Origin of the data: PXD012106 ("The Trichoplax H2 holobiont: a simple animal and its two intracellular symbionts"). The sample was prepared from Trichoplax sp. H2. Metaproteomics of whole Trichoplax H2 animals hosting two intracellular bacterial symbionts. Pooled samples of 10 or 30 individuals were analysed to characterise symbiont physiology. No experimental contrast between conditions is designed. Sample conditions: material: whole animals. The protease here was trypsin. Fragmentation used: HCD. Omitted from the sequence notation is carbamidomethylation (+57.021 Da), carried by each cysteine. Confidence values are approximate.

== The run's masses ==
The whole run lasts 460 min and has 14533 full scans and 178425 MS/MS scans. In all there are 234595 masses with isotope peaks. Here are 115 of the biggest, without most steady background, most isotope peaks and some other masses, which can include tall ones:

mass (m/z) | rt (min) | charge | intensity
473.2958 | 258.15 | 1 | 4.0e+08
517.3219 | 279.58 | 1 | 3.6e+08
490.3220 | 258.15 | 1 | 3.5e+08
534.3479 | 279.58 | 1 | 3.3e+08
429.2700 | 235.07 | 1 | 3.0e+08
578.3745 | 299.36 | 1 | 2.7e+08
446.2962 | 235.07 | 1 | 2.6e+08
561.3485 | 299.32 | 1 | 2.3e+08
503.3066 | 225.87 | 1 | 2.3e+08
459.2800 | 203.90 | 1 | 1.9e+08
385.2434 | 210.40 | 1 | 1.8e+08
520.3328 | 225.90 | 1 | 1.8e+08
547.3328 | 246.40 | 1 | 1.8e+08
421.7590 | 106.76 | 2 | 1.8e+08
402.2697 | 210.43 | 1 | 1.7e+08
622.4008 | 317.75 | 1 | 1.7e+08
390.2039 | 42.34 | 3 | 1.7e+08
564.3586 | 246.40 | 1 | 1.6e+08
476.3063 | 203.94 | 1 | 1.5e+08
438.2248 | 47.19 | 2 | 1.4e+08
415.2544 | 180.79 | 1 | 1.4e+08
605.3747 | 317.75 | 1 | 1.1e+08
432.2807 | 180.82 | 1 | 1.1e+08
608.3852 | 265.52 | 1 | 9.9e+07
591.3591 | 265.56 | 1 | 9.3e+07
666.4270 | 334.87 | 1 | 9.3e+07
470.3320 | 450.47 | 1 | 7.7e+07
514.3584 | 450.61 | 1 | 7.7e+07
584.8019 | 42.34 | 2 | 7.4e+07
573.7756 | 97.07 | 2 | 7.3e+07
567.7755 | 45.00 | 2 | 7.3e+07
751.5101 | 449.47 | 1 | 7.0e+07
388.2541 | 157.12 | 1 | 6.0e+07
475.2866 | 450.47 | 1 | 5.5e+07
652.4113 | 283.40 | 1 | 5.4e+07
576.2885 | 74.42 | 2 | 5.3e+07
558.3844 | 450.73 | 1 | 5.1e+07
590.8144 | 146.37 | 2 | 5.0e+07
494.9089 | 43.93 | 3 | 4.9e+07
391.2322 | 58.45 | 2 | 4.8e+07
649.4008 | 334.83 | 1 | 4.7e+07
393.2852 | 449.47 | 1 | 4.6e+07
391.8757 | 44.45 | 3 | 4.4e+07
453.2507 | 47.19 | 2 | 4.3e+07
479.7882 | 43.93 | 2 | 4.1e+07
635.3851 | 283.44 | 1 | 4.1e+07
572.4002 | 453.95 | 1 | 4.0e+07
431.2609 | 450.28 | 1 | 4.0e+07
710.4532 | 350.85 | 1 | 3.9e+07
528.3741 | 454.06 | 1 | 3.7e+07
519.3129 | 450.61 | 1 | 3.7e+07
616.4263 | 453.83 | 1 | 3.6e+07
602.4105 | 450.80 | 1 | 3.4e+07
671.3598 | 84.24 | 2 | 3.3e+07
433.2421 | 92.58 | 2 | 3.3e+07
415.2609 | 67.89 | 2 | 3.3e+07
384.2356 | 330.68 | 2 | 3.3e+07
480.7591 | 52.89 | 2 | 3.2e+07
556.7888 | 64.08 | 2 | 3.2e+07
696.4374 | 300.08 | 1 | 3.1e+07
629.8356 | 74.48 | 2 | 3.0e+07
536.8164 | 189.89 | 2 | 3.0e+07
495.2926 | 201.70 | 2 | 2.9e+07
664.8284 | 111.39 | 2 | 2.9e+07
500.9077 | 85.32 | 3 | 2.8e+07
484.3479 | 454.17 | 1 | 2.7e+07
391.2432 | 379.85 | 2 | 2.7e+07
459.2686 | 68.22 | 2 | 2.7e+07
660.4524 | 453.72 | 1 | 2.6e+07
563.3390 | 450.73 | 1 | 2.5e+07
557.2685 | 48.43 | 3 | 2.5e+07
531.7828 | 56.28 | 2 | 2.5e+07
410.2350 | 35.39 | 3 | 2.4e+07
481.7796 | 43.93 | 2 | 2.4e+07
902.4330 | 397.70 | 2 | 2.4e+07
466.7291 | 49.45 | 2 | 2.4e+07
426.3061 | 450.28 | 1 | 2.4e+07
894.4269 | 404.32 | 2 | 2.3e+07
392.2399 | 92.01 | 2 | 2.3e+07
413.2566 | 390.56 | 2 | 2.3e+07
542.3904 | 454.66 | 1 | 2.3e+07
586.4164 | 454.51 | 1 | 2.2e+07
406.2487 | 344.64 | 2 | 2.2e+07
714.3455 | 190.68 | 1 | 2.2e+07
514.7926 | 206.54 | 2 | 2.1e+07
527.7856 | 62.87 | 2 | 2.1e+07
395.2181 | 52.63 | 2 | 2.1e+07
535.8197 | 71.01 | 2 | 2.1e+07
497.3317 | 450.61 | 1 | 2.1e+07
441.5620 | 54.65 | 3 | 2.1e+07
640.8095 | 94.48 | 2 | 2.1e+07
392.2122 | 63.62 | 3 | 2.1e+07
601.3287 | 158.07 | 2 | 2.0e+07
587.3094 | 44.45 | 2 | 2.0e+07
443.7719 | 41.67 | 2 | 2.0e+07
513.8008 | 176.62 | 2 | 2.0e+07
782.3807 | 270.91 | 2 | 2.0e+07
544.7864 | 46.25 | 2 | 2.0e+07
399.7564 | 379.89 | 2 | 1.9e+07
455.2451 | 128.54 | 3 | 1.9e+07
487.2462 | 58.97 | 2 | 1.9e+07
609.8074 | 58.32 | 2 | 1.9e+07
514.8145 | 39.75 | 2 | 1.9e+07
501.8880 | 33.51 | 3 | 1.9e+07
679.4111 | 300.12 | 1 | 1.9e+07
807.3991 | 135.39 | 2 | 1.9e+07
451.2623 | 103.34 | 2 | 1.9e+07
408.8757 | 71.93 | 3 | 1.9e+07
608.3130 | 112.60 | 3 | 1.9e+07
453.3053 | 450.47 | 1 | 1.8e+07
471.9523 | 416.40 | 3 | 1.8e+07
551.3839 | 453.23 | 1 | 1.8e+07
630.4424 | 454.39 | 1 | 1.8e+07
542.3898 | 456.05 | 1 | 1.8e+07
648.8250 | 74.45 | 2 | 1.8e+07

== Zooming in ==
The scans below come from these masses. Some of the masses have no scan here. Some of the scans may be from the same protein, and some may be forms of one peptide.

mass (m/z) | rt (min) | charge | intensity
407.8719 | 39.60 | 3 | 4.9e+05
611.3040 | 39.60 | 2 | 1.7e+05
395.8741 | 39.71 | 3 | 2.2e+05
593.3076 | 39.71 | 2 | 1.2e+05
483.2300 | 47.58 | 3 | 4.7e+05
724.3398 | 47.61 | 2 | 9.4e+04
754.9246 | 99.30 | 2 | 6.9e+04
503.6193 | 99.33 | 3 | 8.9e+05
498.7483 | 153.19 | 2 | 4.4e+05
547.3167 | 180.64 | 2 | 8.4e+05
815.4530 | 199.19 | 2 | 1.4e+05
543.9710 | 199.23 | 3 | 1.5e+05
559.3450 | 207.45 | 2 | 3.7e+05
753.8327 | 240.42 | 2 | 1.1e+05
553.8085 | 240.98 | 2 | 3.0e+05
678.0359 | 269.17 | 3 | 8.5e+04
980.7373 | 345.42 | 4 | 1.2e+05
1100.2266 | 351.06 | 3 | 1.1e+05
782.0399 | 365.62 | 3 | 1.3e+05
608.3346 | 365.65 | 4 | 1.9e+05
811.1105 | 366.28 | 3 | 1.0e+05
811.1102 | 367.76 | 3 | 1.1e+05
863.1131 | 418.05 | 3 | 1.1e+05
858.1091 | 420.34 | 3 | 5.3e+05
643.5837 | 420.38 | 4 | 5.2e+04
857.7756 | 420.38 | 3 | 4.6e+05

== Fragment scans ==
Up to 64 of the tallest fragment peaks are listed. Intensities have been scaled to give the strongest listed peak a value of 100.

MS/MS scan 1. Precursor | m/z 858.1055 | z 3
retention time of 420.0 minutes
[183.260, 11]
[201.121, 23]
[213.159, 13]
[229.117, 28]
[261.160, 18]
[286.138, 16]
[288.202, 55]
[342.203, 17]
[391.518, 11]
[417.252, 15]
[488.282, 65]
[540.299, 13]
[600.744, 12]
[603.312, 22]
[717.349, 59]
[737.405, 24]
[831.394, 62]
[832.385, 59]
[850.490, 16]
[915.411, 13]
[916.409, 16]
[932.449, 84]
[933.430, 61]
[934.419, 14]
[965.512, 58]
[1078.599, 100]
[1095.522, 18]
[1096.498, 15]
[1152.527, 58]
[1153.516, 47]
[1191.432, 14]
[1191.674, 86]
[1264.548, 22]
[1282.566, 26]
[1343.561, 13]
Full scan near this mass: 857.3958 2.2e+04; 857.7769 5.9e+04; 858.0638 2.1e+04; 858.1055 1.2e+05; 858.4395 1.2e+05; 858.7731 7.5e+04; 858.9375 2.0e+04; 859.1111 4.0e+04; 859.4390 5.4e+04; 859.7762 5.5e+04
Marked peaks: [(288.202, "y2"), (417.252, "y3"), (488.282, "y4"), (603.312, "y5"), (717.349, "y6"), (832.385, "y7"), (933.430, "y8"), (1096.498, "y9"), (1153.516, "y10"), (1282.566, "y11"), (737.405, "b6"), (850.490, "b7"), (965.512, "b8"), (1078.599, "b9"), (1191.674, "b10"), (915.411, "y8-H2O"), (916.409, "y8-NH3"), (1264.548, "y11-H2O"), (213.159, "int. LV"), (229.117, "int. ID"), (286.138, "int. VEG"), (342.203, "int. LID")]
Suggested sequence: EMLIHLIDLLVEGYTN(deam)NDAEIR
Assignment confidence: fairly high, 85%
Not ruled out: EMLIHLIDLLVEGYTNN(deam)DAEIR - very low, 10%
From: Peptidase M14 domain-containing protein (TRIADDRAFT_32385, B3SAM1, Trichoplax adhaerens)

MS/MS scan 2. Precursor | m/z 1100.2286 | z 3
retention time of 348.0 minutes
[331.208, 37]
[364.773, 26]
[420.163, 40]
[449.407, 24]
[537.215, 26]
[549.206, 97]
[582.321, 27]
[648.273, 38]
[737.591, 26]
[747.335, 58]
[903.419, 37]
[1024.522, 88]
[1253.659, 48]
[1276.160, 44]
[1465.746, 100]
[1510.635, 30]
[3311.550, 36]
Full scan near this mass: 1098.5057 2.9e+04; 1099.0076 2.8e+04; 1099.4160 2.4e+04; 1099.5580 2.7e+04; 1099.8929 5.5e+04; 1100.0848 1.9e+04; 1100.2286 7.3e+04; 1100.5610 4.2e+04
Marked peaks: no assignments
Suggested sequence: unidentified

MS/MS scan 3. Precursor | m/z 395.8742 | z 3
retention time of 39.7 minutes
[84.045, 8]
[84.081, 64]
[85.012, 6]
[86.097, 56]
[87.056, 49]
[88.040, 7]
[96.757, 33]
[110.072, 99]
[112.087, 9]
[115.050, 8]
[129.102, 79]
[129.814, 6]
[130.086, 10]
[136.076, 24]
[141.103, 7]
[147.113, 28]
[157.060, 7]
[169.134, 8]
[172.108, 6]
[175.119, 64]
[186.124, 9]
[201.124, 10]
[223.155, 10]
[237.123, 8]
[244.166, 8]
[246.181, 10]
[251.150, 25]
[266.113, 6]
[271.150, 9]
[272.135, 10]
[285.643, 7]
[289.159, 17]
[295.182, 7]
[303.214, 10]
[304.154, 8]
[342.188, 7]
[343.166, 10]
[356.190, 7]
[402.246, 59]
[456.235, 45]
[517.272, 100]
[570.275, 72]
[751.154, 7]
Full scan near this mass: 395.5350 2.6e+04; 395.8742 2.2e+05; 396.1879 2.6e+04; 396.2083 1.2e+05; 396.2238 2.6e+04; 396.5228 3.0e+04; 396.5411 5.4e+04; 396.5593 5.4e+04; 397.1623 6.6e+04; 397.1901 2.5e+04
Marked peaks: [(175.119, "y1"), (289.159, "y2"), (402.246, "y3"), (517.272, "y4"), (271.150, "b2"), (342.188, "b3"), (456.235, "b4"), (570.275, "b5"), (285.643, "b5 2+"), (272.135, "y2-NH3"), (86.097, "L/I immonium"), (87.056, "N immonium"), (88.040, "D immonium"), (112.087, "R-NH3 immonium")]
Suggested sequence: RNANNVDLNR
Assignment confidence: high, 99%
Not ruled out: none found
From: Peptidase M14 domain-containing protein (TRIADDRAFT_32385, B3SAM1, Trichoplax adhaerens)

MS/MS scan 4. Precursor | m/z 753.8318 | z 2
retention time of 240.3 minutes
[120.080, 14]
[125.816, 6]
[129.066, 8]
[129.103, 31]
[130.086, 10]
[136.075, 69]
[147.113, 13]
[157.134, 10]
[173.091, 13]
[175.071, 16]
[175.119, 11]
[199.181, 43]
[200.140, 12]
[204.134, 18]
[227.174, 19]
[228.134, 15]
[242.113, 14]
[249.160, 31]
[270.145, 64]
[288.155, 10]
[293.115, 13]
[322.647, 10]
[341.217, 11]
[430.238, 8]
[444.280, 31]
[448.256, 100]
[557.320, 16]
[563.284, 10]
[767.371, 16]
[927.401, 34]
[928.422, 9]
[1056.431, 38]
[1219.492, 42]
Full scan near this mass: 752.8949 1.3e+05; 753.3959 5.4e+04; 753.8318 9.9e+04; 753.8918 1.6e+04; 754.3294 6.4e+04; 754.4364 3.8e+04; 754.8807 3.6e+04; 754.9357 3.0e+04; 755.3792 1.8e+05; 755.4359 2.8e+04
Marked peaks: [(147.113, "y1"), (204.134, "y2"), (448.256, "y4"), (563.284, "y5"), (767.371, "y7"), (927.401, "y8"), (175.071, "b2"), (288.155, "b3"), (129.103, "y1-H2O"), (130.086, "y1-NH3"), (270.145, "b3-H2O"), (293.115, "int. YE"), (120.080, "F immonium"), (136.075, "Y immonium")]
Suggested sequence: SSIYECGFDPFGK
Assignment confidence: high, 99%
Not ruled out: none found
From: NADH-ubiquinone oxidoreductase chain 3 (nad3, Q1AGX3, Trichoplax adhaerens)

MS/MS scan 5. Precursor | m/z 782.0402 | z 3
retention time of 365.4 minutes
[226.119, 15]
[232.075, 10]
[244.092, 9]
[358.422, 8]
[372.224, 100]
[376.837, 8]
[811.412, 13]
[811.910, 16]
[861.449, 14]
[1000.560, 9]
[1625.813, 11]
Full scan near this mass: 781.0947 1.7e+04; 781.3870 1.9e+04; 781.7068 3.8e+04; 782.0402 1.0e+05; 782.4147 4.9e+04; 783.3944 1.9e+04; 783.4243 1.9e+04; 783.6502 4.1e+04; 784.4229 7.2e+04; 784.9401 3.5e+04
Marked peaks: [(372.224, "y3"), (811.412, "y14 2+"), (232.075, "b2"), (226.119, "int. PQ"), (244.092, "int. DQ"), (811.910, "y14 2+ isotope")]
Suggested sequence: ACNNYVDQLEDVLNHSVPQK selected as M+1
Assignment confidence: low, 60%
Not ruled out: none found
From: Alanine--glyoxylate aminotransferase 2, mitochondrial (TRIADDRAFT_63204, B3RJD8, Trichoplax adhaerens), if the peptide is right

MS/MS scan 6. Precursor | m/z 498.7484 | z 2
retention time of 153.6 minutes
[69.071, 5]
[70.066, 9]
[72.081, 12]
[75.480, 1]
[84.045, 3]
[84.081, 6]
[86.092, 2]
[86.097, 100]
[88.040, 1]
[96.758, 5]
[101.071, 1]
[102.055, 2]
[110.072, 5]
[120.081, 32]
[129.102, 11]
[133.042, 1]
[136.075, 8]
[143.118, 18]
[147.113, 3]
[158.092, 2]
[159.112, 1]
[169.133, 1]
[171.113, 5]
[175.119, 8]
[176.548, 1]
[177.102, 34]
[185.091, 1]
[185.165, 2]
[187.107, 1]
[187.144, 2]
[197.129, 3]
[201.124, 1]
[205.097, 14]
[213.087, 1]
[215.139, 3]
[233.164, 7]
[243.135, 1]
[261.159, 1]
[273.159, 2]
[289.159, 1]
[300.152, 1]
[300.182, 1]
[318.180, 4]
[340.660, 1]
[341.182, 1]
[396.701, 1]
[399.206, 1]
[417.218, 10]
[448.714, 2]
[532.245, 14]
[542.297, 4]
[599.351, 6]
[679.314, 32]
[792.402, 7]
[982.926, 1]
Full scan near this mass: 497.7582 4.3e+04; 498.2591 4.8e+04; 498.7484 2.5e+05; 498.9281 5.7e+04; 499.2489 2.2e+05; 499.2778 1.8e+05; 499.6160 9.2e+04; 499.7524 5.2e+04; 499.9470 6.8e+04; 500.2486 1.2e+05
Marked peaks: [(175.119, "y1"), (289.159, "y2"), (417.218, "y3"), (532.245, "y4"), (679.314, "y5"), (792.402, "y6"), (396.701, "y6 2+"), (205.097, "b2"), (318.180, "b3"), (158.092, "y1-NH3"), (399.206, "y3-H2O"), (177.102, "a2"), (233.164, "int. FI-CO"), (261.159, "int. FI"), (84.045, "Q-NH3 immonium"), (86.097, "L/I immonium"), (88.040, "D immonium"), (101.071, "Q immonium"), (120.081, "F immonium")]
Suggested sequence: GFIFDQNR
Assignment confidence: high, 99%
Not ruled out: none found
From: Peptidase M14 domain-containing protein (TRIADDRAFT_32385, B3SAM1, Trichoplax adhaerens)

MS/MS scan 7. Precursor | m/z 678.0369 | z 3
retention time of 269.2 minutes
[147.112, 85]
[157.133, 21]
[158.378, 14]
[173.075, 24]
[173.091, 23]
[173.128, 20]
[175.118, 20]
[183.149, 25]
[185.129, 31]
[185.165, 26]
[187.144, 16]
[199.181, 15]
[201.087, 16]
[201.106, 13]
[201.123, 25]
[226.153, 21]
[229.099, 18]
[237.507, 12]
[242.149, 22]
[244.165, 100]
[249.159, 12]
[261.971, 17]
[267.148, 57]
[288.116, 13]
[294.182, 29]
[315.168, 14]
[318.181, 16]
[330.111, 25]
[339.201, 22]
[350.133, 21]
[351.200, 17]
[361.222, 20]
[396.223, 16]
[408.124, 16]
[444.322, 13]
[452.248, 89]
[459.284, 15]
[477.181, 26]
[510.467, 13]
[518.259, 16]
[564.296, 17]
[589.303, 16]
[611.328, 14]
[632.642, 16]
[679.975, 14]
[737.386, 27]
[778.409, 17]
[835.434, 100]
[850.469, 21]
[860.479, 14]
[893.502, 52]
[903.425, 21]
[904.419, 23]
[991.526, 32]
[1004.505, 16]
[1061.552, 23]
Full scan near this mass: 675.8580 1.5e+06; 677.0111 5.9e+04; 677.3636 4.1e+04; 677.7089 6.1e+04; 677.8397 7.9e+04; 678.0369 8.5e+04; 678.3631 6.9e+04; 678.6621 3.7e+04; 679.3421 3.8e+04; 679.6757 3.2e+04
Marked peaks: [(147.112, "y1"), (244.165, "y2"), (778.409, "y7"), (835.434, "y8"), (991.526, "y10"), (185.129, "b2"), (242.149, "b3"), (226.153, "y2-H2O"), (518.259, "y4-NH3"), (157.133, "a2"), (315.168, "int. SVQ"), (318.181, "int. GFI"), (339.201, "int. PIQ"), (396.223, "int. PIQG")]
Suggested sequence: IAGFIAEPIQGVGGSVQYPK selected as M+1
Assignment confidence: fairly high, 90%
Not ruled out: none found
From: Alanine--glyoxylate aminotransferase 2, mitochondrial (TRIADDRAFT_63204, B3RJD8, Trichoplax adhaerens)

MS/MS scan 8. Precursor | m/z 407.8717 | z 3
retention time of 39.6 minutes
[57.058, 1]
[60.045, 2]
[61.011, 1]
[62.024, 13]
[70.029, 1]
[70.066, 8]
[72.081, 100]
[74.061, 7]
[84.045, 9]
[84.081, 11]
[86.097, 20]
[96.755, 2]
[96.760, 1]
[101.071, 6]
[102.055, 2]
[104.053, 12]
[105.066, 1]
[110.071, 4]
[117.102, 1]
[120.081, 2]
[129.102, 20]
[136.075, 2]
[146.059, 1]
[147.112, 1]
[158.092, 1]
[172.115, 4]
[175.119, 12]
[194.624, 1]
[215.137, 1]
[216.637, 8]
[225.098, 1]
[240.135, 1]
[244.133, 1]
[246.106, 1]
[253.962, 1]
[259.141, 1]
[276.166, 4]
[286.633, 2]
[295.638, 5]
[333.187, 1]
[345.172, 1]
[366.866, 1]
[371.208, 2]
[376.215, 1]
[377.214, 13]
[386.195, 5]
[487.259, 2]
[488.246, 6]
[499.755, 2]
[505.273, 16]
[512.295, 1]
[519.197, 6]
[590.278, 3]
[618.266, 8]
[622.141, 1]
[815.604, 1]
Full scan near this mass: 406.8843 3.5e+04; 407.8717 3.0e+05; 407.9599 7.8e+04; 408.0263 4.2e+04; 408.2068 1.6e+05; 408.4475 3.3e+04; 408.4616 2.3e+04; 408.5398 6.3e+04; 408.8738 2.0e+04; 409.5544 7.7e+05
Marked peaks: [(175.119, "y1"), (276.166, "y2"), (377.214, "y3"), (505.273, "y4"), (519.197, "b4"), (618.266, "b5"), (158.092, "y1-NH3"), (259.141, "y2-NH3"), (487.259, "y4-H2O"), (488.246, "y4-NH3"), (244.133, "y4-H2O 2+"), (60.045, "S immonium"), (72.081, "V immonium"), (74.061, "T immonium"), (84.045, "Q-NH3 immonium"), (101.071, "Q immonium")]
Suggested sequence: CRDSVVQTTR
Assignment confidence: high, 99%
Not ruled out: none found
From: Alanine--glyoxylate aminotransferase 2, mitochondrial (TRIADDRAFT_63204, B3RJD8, Trichoplax adhaerens)

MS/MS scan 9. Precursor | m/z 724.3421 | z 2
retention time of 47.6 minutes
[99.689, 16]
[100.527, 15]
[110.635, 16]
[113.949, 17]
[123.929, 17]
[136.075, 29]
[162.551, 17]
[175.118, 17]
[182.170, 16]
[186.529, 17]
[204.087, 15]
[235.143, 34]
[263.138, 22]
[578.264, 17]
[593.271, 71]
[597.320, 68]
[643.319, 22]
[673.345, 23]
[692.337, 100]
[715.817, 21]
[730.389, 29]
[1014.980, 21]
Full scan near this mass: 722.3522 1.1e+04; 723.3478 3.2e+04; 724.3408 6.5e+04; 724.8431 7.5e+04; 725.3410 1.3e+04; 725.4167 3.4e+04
Marked peaks: [(175.118, "y1"), (730.389, "y7"), (593.271, "y11 2+"), (263.138, "b2"), (235.143, "a2"), (715.817, "precursor-NH3 2+"), (136.075, "Y immonium")]
Suggested sequence: YVGNM(ox)HGNEVVGR
Assignment confidence: fairly high, 90%
Not ruled out: none found
From: Peptidase M14 domain-containing protein (TRIADDRAFT_32385, B3SAM1, Trichoplax adhaerens)

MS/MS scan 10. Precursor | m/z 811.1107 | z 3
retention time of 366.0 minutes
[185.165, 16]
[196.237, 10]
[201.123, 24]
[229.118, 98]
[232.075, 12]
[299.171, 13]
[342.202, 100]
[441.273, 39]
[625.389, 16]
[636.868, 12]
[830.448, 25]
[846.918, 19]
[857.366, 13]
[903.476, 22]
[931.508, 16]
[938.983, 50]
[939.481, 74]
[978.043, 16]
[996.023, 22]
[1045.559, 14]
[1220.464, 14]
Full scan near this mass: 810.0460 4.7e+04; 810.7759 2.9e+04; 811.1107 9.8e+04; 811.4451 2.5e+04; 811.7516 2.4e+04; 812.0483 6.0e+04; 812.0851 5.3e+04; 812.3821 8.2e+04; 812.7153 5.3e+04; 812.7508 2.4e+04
Marked peaks: [(830.448, "y7"), (931.508, "y8"), (846.918, "y15 2+"), (903.476, "y16 2+"), (938.983, "y17 2+"), (229.118, "b2"), (342.202, "b3"), (441.273, "b4"), (625.389, "b6"), (996.023, "b19-NH3 2+"), (201.123, "a2"), (939.481, "y17 2+ isotope")]
Suggested sequence: DLLVIAIGEQPNVHTPGRPEFK selected as M+1
Assignment confidence: fairly high, 90%
Not ruled out: none found
From: Peptidase M14 domain-containing protein (TRIADDRAFT_32385, B3SAM1, Trichoplax adhaerens)

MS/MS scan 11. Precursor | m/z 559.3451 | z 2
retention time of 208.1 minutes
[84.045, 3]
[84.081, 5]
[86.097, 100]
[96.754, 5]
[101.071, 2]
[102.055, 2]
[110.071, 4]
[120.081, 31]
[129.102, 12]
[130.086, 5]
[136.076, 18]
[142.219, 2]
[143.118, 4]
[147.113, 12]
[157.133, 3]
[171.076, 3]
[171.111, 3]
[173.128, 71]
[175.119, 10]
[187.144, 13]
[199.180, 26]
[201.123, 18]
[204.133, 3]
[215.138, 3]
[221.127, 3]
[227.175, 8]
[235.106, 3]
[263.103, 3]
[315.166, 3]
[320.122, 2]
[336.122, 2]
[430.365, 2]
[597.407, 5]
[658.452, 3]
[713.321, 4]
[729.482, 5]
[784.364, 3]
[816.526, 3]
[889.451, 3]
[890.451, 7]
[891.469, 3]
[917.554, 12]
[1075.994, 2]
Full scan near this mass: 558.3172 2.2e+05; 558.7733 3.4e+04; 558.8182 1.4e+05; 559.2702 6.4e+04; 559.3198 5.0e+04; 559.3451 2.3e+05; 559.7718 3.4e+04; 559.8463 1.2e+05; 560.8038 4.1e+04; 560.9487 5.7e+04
Marked peaks: [(147.113, "y1"), (658.452, "y6"), (729.482, "y7"), (816.526, "y8"), (917.554, "y9"), (201.123, "b2"), (129.102, "y1-H2O"), (130.086, "y1-NH3"), (173.128, "a2"), (187.144, "int. IT-CO"), (199.180, "int. LL-CO"), (215.138, "int. IT"), (227.175, "int. LL"), (84.081, "K-NH3 immonium"), (86.097, "L/I immonium")]
Suggested sequence: SITSATALLIK
Assignment confidence: high, 99%
Not ruled out: none found
From: FERM domain-containing protein (TRIADDRAFT_19795, B3RHY4, Trichoplax adhaerens)

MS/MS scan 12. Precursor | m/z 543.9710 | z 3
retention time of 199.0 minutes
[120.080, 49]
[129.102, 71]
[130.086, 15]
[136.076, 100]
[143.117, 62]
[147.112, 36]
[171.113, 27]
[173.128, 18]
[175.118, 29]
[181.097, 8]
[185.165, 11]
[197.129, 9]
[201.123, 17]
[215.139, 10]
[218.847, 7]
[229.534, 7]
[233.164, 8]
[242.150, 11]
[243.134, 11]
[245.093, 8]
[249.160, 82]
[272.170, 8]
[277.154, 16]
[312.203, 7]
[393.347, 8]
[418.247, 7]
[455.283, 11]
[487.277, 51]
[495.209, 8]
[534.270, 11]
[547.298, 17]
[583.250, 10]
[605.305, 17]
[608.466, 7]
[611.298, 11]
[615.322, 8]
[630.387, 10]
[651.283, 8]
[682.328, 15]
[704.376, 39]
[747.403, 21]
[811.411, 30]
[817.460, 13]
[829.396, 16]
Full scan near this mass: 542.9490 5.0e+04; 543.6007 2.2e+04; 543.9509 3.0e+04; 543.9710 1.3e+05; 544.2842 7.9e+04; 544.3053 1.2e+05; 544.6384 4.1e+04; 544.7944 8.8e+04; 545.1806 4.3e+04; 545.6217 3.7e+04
Marked peaks: [(147.112, "y1"), (534.270, "y4"), (605.305, "y5"), (704.376, "y6"), (817.460, "y7"), (171.113, "b2"), (242.150, "b3"), (129.102, "y1-H2O"), (130.086, "y1-NH3"), (143.117, "a2")]
Suggested sequence: AVAASTAQLLVACQVK
Assignment confidence: fairly high, 90%
Not ruled out: none found
From: FERM domain-containing protein (TRIADDRAFT_19795, B3RHY4, Trichoplax adhaerens)

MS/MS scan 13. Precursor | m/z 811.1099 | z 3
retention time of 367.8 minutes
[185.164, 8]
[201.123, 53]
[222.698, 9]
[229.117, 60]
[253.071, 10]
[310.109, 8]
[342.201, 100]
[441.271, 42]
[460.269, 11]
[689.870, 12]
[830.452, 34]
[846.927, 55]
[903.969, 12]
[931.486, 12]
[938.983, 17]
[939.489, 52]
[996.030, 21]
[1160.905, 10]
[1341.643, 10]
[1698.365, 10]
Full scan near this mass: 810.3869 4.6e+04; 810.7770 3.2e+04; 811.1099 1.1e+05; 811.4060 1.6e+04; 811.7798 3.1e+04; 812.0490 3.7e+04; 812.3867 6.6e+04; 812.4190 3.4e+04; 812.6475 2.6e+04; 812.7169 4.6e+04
Marked peaks: [(830.452, "y7"), (931.486, "y8"), (689.870, "y12 2+"), (846.927, "y15 2+"), (938.983, "y17 2+"), (229.117, "b2"), (342.201, "b3"), (441.271, "b4"), (996.030, "b19-NH3 2+"), (201.123, "a2"), (939.489, "y17 2+ isotope")]
Suggested sequence: DLLVIAIGEQPNVHTPGRPEFK selected as M+1
Assignment confidence: fairly high, 90%
Not ruled out: none found
From: Peptidase M14 domain-containing protein (TRIADDRAFT_32385, B3SAM1, Trichoplax adhaerens)

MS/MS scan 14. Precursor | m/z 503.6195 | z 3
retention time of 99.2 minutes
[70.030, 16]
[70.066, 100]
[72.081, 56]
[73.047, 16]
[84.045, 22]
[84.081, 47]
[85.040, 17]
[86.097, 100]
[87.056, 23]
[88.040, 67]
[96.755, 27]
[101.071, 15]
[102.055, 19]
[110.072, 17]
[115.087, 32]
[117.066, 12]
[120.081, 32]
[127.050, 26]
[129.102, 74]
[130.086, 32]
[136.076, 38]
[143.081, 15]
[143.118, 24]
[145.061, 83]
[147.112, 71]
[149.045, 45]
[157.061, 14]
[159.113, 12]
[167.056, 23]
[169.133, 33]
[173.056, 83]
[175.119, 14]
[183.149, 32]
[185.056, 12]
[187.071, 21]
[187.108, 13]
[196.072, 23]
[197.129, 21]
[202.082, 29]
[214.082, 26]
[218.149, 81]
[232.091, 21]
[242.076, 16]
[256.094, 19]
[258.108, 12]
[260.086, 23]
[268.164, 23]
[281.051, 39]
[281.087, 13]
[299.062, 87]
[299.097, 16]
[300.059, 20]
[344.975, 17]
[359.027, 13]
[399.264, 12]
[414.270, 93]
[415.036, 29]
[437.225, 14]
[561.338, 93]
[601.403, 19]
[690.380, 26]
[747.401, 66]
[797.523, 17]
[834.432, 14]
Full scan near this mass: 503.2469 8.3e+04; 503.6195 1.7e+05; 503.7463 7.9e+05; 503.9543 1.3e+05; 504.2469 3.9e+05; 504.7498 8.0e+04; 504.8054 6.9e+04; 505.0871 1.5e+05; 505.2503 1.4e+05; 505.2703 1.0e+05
Marked peaks: [(147.112, "y1"), (601.403, "y5"), (797.523, "y7"), (399.264, "y7 2+"), (202.082, "b2"), (129.102, "y1-H2O"), (130.086, "y1-NH3"), (185.056, "b2-NH3"), (299.097, "b3-H2O"), (87.056, "a1"), (268.164, "int. PIG"), (70.066, "P immonium"), (72.081, "V immonium"), (84.045, "Q-NH3 immonium"), (84.081, "K-NH3 immonium"), (86.097, "L/I immonium"), (88.040, "D immonium"), (101.071, "Q immonium")]
Suggested sequence: NSDPIGQPVIVNKK
Assignment confidence: fairly high, 90%
Not ruled out: none found
From: FERM domain-containing protein (TRIADDRAFT_19795, B3RHY4, Trichoplax adhaerens)

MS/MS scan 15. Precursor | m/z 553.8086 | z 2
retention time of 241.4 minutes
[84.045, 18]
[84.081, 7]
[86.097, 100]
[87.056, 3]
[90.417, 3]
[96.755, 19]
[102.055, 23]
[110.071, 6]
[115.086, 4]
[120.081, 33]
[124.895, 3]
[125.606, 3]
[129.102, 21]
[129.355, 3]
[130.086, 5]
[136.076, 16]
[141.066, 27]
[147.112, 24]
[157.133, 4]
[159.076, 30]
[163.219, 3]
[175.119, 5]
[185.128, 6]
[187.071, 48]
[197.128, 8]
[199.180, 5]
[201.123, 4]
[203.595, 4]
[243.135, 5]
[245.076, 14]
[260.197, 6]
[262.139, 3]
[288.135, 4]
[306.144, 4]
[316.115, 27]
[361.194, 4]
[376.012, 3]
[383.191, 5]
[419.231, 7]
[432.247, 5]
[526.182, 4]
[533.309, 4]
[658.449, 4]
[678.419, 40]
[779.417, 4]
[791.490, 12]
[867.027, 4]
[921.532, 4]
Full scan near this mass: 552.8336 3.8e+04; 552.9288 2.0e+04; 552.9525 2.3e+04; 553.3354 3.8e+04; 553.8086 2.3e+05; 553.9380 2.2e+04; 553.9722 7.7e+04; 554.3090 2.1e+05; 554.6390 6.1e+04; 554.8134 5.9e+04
Marked peaks: [(147.112, "y1"), (260.197, "y2"), (678.419, "y6"), (187.071, "b2"), (316.115, "b3"), (129.102, "y1-H2O"), (130.086, "y1-NH3"), (159.076, "a2"), (243.135, "int. EL"), (245.076, "int. DE"), (288.135, "int. GTF-H2O"), (306.144, "int. GTF"), (419.231, "int. LGTF"), (84.045, "E-H2O immonium"), (84.081, "K-NH3 immonium"), (86.097, "L/I immonium"), (102.055, "E immonium"), (120.081, "F immonium")]
Suggested sequence: ADELGTFLLK
Assignment confidence: high, 99%
Not ruled out: none found
From: Alanine--glyoxylate aminotransferase 2, mitochondrial (TRIADDRAFT_63204, B3RJD8, Trichoplax adhaerens)

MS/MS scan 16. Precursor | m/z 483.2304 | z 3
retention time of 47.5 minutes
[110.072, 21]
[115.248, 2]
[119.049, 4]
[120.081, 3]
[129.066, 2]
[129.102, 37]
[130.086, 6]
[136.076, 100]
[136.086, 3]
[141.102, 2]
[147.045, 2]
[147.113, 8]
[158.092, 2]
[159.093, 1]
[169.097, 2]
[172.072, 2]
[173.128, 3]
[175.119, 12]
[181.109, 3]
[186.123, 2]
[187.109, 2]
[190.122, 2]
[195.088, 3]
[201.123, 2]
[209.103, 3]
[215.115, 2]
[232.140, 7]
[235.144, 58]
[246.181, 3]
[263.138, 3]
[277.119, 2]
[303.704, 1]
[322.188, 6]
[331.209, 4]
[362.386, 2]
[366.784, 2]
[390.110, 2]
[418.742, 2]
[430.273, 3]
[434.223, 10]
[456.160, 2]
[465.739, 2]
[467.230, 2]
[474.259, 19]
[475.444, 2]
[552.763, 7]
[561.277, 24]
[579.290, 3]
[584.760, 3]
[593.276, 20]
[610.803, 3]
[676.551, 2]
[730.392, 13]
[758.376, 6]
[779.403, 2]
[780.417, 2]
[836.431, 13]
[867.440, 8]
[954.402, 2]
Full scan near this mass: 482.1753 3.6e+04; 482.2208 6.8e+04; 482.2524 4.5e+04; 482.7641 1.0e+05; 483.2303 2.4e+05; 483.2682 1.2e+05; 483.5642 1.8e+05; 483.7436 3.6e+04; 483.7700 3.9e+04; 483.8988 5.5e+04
Same neutral mass as scan 9, in a different charge state and at about the same time. The peaks in common include scan 9's b2, y1, y7 and y11 2+.
Marked peaks: [(175.119, "y1"), (232.140, "y2"), (331.209, "y3"), (430.273, "y4"), (730.392, "y7"), (867.440, "y8"), (434.223, "y8 2+"), (593.276, "y11 2+"), (263.138, "b2"), (158.092, "y1-NH3"), (215.115, "y2-NH3"), (561.277, "y11-CH4SO 2+"), (584.760, "y11-NH3 2+"), (954.402, "b9-CH4SO"), (235.144, "a2"), (172.072, "int. GN"), (195.088, "int. HG"), (110.072, "H immonium"), (136.076, "Y immonium")]
Suggested sequence: YVGNM(ox)HGNEVVGR
Assignment confidence: high, 99%
Not ruled out: none found
From: Peptidase M14 domain-containing protein (TRIADDRAFT_32385, B3SAM1, Trichoplax adhaerens)

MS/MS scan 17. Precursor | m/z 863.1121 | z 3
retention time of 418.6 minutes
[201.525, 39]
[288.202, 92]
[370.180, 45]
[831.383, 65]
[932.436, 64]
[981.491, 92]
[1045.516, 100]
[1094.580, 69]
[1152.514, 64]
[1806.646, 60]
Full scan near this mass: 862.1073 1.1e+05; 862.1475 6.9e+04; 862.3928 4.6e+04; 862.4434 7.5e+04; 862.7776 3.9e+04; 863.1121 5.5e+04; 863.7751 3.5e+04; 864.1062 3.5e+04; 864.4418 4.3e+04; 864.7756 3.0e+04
Marked peaks: [(288.202, "y2"), (831.383, "y7"), (932.436, "y8"), (1152.514, "y10"), (981.491, "b8"), (1094.580, "b9")]
Suggested sequence: EM(ox)LIHLIDLLVEGYTNNDAEIR
Assignment confidence: fairly high, 90%
Not ruled out: none found
From: Peptidase M14 domain-containing protein (TRIADDRAFT_32385, B3SAM1, Trichoplax adhaerens)

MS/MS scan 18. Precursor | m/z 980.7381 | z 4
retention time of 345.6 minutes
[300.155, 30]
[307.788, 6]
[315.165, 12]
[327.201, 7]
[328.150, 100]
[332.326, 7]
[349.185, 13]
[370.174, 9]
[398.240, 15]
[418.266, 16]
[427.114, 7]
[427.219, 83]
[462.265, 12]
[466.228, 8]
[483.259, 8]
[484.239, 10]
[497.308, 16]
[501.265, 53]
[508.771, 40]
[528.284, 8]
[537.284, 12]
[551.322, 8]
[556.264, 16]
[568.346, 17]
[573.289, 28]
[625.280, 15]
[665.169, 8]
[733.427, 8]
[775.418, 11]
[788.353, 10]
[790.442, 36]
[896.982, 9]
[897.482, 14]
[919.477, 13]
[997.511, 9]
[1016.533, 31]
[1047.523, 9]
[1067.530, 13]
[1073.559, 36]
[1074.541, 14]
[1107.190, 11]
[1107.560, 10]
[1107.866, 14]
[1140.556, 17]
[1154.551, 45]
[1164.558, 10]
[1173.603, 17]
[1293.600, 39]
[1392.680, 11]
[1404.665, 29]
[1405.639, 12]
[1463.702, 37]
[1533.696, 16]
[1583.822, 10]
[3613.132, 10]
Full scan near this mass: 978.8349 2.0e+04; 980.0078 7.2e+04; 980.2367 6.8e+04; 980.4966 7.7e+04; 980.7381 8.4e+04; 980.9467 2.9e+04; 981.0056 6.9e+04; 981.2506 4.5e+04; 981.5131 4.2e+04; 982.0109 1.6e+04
Marked peaks: no assignments
Suggested sequence: not identified

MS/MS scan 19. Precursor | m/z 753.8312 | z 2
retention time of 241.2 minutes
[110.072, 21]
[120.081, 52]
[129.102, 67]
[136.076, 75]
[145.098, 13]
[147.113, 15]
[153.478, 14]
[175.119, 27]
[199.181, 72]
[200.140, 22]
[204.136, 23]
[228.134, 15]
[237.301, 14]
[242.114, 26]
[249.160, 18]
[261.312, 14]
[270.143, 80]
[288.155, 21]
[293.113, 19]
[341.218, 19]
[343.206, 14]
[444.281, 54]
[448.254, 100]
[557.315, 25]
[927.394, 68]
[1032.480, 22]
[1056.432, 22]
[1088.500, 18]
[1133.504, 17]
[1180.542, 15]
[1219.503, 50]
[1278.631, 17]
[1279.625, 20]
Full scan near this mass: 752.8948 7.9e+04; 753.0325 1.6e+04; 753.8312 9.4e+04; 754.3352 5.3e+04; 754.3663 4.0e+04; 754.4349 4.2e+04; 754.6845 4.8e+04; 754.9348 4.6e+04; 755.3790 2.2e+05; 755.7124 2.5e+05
The same precursor as scan 4. Shared peaks include scan 4's b3, y1, y2, y4 and y8.
Marked peaks: [(147.113, "y1"), (204.136, "y2"), (448.254, "y4"), (927.394, "y8"), (1056.432, "y9"), (1219.503, "y10"), (288.155, "b3"), (129.102, "y1-H2O"), (270.143, "b3-H2O"), (293.113, "int. YE"), (120.081, "F immonium"), (136.076, "Y immonium")]
Suggested sequence: SSIYECGFDPFGK
Assignment confidence: high, 99%
Not ruled out: none found
From: NADH-ubiquinone oxidoreductase chain 3 (nad3, Q1AGX3, Trichoplax adhaerens)

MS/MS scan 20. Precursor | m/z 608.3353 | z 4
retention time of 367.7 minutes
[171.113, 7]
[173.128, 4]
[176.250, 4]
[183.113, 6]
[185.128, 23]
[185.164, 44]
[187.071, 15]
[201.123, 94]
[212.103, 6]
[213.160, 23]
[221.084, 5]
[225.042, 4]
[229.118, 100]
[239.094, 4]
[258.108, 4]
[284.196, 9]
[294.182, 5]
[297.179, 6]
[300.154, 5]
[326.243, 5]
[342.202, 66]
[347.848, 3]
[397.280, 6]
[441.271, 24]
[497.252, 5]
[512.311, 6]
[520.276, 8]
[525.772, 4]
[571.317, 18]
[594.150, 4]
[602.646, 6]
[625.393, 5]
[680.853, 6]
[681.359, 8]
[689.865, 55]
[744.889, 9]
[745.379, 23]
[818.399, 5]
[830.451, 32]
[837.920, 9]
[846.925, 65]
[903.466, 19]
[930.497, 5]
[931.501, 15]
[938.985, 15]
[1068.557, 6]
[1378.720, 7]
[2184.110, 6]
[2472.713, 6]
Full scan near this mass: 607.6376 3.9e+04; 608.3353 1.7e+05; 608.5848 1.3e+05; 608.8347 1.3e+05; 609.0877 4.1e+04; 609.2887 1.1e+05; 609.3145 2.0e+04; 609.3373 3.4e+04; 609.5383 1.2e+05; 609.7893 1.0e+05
Marked peaks: [(294.182, "y2"), (520.276, "y4"), (830.451, "y7"), (931.501, "y8"), (1068.557, "y9"), (1378.720, "y12"), (689.865, "y12 2+"), (846.925, "y15 2+"), (903.466, "y16 2+"), (602.646, "y16 3+"), (938.985, "y17 2+"), (229.118, "b2"), (342.202, "b3"), (441.271, "b4"), (625.393, "b6"), (525.772, "y9-H2O 2+"), (680.853, "y12-H2O 2+"), (744.889, "y13-H2O 2+"), (745.379, "y13-NH3 2+"), (837.920, "y15-H2O 2+"), (201.123, "a2"), (171.113, "int. IG"), (185.128, "int. IA"), (185.164, "int. LV-CO"), (187.071, "int. GE"), (212.103, "int. PN"), (213.160, "int. LV"), (258.108, "int. EQ"), (284.196, "int. VIA"), (300.154, "int. IGE"), (326.243, "int. LLV"), (397.280, "int. LVIA"), (681.359, "y12-H2O 2+ isotope")]
Suggested sequence: DLLVIAIGEQPNVHTPGRPEFK
Assignment confidence: high, 99%
Not ruled out: none found
From: Peptidase M14 domain-containing protein (TRIADDRAFT_32385, B3SAM1, Trichoplax adhaerens)

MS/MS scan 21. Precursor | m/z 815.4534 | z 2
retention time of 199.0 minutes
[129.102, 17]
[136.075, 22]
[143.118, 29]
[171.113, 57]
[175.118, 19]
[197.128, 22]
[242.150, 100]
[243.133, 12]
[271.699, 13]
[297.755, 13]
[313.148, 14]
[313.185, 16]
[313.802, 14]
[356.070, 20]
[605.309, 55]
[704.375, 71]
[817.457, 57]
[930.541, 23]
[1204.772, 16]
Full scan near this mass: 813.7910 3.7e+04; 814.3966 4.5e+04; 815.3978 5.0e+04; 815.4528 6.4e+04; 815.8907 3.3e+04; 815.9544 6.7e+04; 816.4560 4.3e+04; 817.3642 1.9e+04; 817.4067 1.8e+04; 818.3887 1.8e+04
Same neutral mass as scan 12, in a different charge state and at about the same time. The peaks in common include that scan's b2, b3, y5, y6 and y7.
Marked peaks: [(605.309, "y5"), (704.375, "y6"), (817.457, "y7"), (930.541, "y8"), (171.113, "b2"), (242.150, "b3"), (313.185, "b4"), (129.102, "y1-H2O"), (143.118, "a2")]
Suggested sequence: AVAASTAQLLVACQVK
Assignment confidence: fairly high, 90%
Not ruled out: none found
From: FERM domain-containing protein (TRIADDRAFT_19795, B3RHY4, Trichoplax adhaerens)

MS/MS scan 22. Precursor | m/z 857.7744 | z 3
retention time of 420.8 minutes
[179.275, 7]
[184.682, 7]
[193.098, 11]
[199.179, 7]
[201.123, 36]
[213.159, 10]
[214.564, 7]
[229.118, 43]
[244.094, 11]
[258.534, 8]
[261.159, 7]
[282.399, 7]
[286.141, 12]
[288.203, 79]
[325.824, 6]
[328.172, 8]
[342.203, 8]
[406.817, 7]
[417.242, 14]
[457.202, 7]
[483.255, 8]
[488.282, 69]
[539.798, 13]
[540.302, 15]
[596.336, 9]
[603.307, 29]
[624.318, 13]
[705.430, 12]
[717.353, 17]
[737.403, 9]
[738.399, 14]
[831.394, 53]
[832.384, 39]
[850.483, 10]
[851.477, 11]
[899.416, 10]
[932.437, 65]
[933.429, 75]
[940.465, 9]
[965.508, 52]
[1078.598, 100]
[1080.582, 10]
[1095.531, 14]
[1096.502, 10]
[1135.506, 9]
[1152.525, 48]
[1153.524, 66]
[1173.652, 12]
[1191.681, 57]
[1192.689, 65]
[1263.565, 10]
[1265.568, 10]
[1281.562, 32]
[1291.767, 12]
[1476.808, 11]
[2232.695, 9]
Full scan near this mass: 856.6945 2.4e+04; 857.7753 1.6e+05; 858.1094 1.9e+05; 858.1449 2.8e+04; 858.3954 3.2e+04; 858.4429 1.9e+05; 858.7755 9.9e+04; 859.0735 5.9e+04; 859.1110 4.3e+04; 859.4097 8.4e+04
Compared with scan 1, this peptide measures about 0.99 Da lighter. Shared peaks include that scan's b8, b9, b10, y2, y3, y4, y5 and y6. Shifted by that mass: that scan's y7 to 831.394, y8 to 932.437, y10 to 1152.525, y11 to 1281.562.
Marked peaks: [(288.203, "y2"), (417.242, "y3"), (488.282, "y4"), (603.307, "y5"), (717.353, "y6"), (831.394, "y7"), (932.437, "y8"), (1152.525, "y10"), (1281.562, "y11"), (624.318, "b5"), (737.403, "b6"), (850.483, "b7"), (965.508, "b8"), (483.255, "b8 2+"), (1078.598, "b9"), (539.798, "b9 2+"), (1191.681, "b10"), (596.336, "b10 2+"), (1476.808, "b13"), (1135.506, "y10-NH3"), (1263.565, "y11-H2O"), (1173.652, "b10-H2O"), (201.123, "int. ID-CO"), (213.159, "int. LV"), (229.118, "int. ID"), (286.141, "int. VEG"), (342.203, "int. LID"), (540.302, "b9 2+ isotope"), (1153.524, "y10 isotope"), (1192.689, "b10 isotope")]
Suggested sequence: EMLIHLIDLLVEGYTNNDAEIR
Assignment confidence: high, 99%
Not ruled out: none found
From: Peptidase M14 domain-containing protein (TRIADDRAFT_32385, B3SAM1, Trichoplax adhaerens)

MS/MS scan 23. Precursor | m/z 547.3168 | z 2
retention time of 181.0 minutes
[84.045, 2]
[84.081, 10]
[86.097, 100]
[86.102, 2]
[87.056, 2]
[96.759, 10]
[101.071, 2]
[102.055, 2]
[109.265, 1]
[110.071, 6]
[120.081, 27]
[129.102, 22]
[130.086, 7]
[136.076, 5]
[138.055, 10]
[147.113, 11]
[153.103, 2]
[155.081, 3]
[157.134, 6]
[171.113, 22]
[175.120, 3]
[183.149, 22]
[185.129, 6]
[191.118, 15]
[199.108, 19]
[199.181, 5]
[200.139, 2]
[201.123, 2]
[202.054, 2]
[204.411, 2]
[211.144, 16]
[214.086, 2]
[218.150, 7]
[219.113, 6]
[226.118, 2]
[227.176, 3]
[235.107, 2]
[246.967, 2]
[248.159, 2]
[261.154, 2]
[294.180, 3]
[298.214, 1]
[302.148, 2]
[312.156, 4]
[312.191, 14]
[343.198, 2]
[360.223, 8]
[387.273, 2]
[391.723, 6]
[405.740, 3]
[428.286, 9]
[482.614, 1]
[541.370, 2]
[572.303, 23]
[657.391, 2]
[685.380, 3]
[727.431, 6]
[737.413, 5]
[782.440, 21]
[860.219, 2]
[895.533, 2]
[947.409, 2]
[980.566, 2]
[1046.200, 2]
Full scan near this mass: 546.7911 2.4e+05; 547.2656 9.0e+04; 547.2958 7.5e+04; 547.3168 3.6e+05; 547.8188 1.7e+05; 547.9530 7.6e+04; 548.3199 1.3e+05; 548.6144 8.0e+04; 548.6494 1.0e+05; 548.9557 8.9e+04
Marked peaks: [(147.113, "y1"), (261.154, "y2"), (360.223, "y3"), (572.303, "y5"), (685.380, "y6"), (343.198, "y6 2+"), (782.440, "y7"), (391.723, "y7 2+"), (895.533, "y8"), (199.108, "b2"), (312.191, "b3"), (129.102, "y1-H2O"), (130.086, "y1-NH3"), (294.180, "b3-H2O"), (171.113, "a2"), (183.149, "int. PL-CO"), (211.144, "int. PL"), (312.156, "int. PDV"), (84.081, "K-NH3 immonium"), (86.097, "L/I immonium"), (87.056, "N immonium")]
Suggested sequence: TPLPLPDVNK
Assignment confidence: high, 99%
Not ruled out: none found
From: Alanine--glyoxylate aminotransferase 2, mitochondrial (TRIADDRAFT_63204, B3RJD8, Trichoplax adhaerens)

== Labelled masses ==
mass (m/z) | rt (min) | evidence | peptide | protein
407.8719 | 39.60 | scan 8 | CRDSVVQTTR | Alanine--glyoxylate aminotransferase 2, mitochondrial (B3RJD8)
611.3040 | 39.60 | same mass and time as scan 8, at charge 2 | CRDSVVQTTR | Alanine--glyoxylate aminotransferase 2, mitochondrial (B3RJD8)
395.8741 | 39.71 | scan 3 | RNANNVDLNR | Peptidase M14 domain-containing protein (B3SAM1)
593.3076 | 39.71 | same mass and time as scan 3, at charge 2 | RNANNVDLNR | Peptidase M14 domain-containing protein (B3SAM1)
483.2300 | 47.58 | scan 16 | YVGNM(ox)HGNEVVGR | Peptidase M14 domain-containing protein (B3SAM1)
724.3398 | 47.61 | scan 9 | YVGNM(ox)HGNEVVGR | Peptidase M14 domain-containing protein (B3SAM1)
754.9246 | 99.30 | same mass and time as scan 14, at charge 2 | NSDPIGQPVIVNKK | FERM domain-containing protein (B3RHY4)
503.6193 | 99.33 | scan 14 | NSDPIGQPVIVNKK | FERM domain-containing protein (B3RHY4)
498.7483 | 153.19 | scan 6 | GFIFDQNR | Peptidase M14 domain-containing protein (B3SAM1)
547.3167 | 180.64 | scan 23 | TPLPLPDVNK | Alanine--glyoxylate aminotransferase 2, mitochondrial (B3RJD8)
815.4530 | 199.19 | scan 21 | AVAASTAQLLVACQVK | FERM domain-containing protein (B3RHY4)
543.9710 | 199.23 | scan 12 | AVAASTAQLLVACQVK | FERM domain-containing protein (B3RHY4)
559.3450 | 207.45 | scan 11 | SITSATALLIK | FERM domain-containing protein (B3RHY4)
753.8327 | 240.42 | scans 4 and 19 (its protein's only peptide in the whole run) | SSIYECGFDPFGK | nad3 (rests on one peptide)
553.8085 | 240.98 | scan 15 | ADELGTFLLK | Alanine--glyoxylate aminotransferase 2, mitochondrial (B3RJD8)
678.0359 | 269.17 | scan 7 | IAGFIAEPIQGVGGSVQYPK selected as M+1 | Alanine--glyoxylate aminotransferase 2, mitochondrial (B3RJD8)
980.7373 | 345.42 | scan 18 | unknown | -
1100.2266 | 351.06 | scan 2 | unknown | -
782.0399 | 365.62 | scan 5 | ACNNYVDQLEDVLNHSVPQK selected as M+1 (uncertain) | Alanine--glyoxylate aminotransferase 2, mitochondrial (B3RJD8), if the peptide is right
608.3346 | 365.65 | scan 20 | DLLVIAIGEQPNVHTPGRPEFK | Peptidase M14 domain-containing protein (B3SAM1)
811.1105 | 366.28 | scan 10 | DLLVIAIGEQPNVHTPGRPEFK selected as M+1 | Peptidase M14 domain-containing protein (B3SAM1)
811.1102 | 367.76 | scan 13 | DLLVIAIGEQPNVHTPGRPEFK selected as M+1 | Peptidase M14 domain-containing protein (B3SAM1)
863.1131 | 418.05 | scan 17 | EM(ox)LIHLIDLLVEGYTNNDAEIR | Peptidase M14 domain-containing protein (B3SAM1)
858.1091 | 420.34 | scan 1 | EMLIHLIDLLVEGYTN(deam)NDAEIR (site uncertain) | Peptidase M14 domain-containing protein (B3SAM1)
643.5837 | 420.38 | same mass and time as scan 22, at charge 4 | EMLIHLIDLLVEGYTNNDAEIR | Peptidase M14 domain-containing protein (B3SAM1)
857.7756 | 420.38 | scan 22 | EMLIHLIDLLVEGYTNNDAEIR | Peptidase M14 domain-containing protein (B3SAM1)

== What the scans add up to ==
- Scans 1, 3, 6, 9, 10, 13, 16, 17, 20 and 22: 5 peptides of Peptidase M14 domain-containing protein (TRIADDRAFT_32385, B3SAM1, Trichoplax adhaerens). These scans cover residues 59-115, 149-158 and 324-331 of its 445 residues.
- Scans 7, 8, 15 and 23: 4 peptides of Alanine--glyoxylate aminotransferase 2, mitochondrial (TRIADDRAFT_63204, B3RJD8, Trichoplax adhaerens). These scans cover residues 194-203, 234-253, 359-368 and 402-411 of its 461 residues. Scan 5 may belong here too.
- Scans 11, 12, 14 and 21: 3 peptides of FERM domain-containing protein (TRIADDRAFT_19795, B3RHY4, Trichoplax adhaerens). These scans cover residues 2243-2253, 2324-2339 and 2387-2400 of its 2468 residues.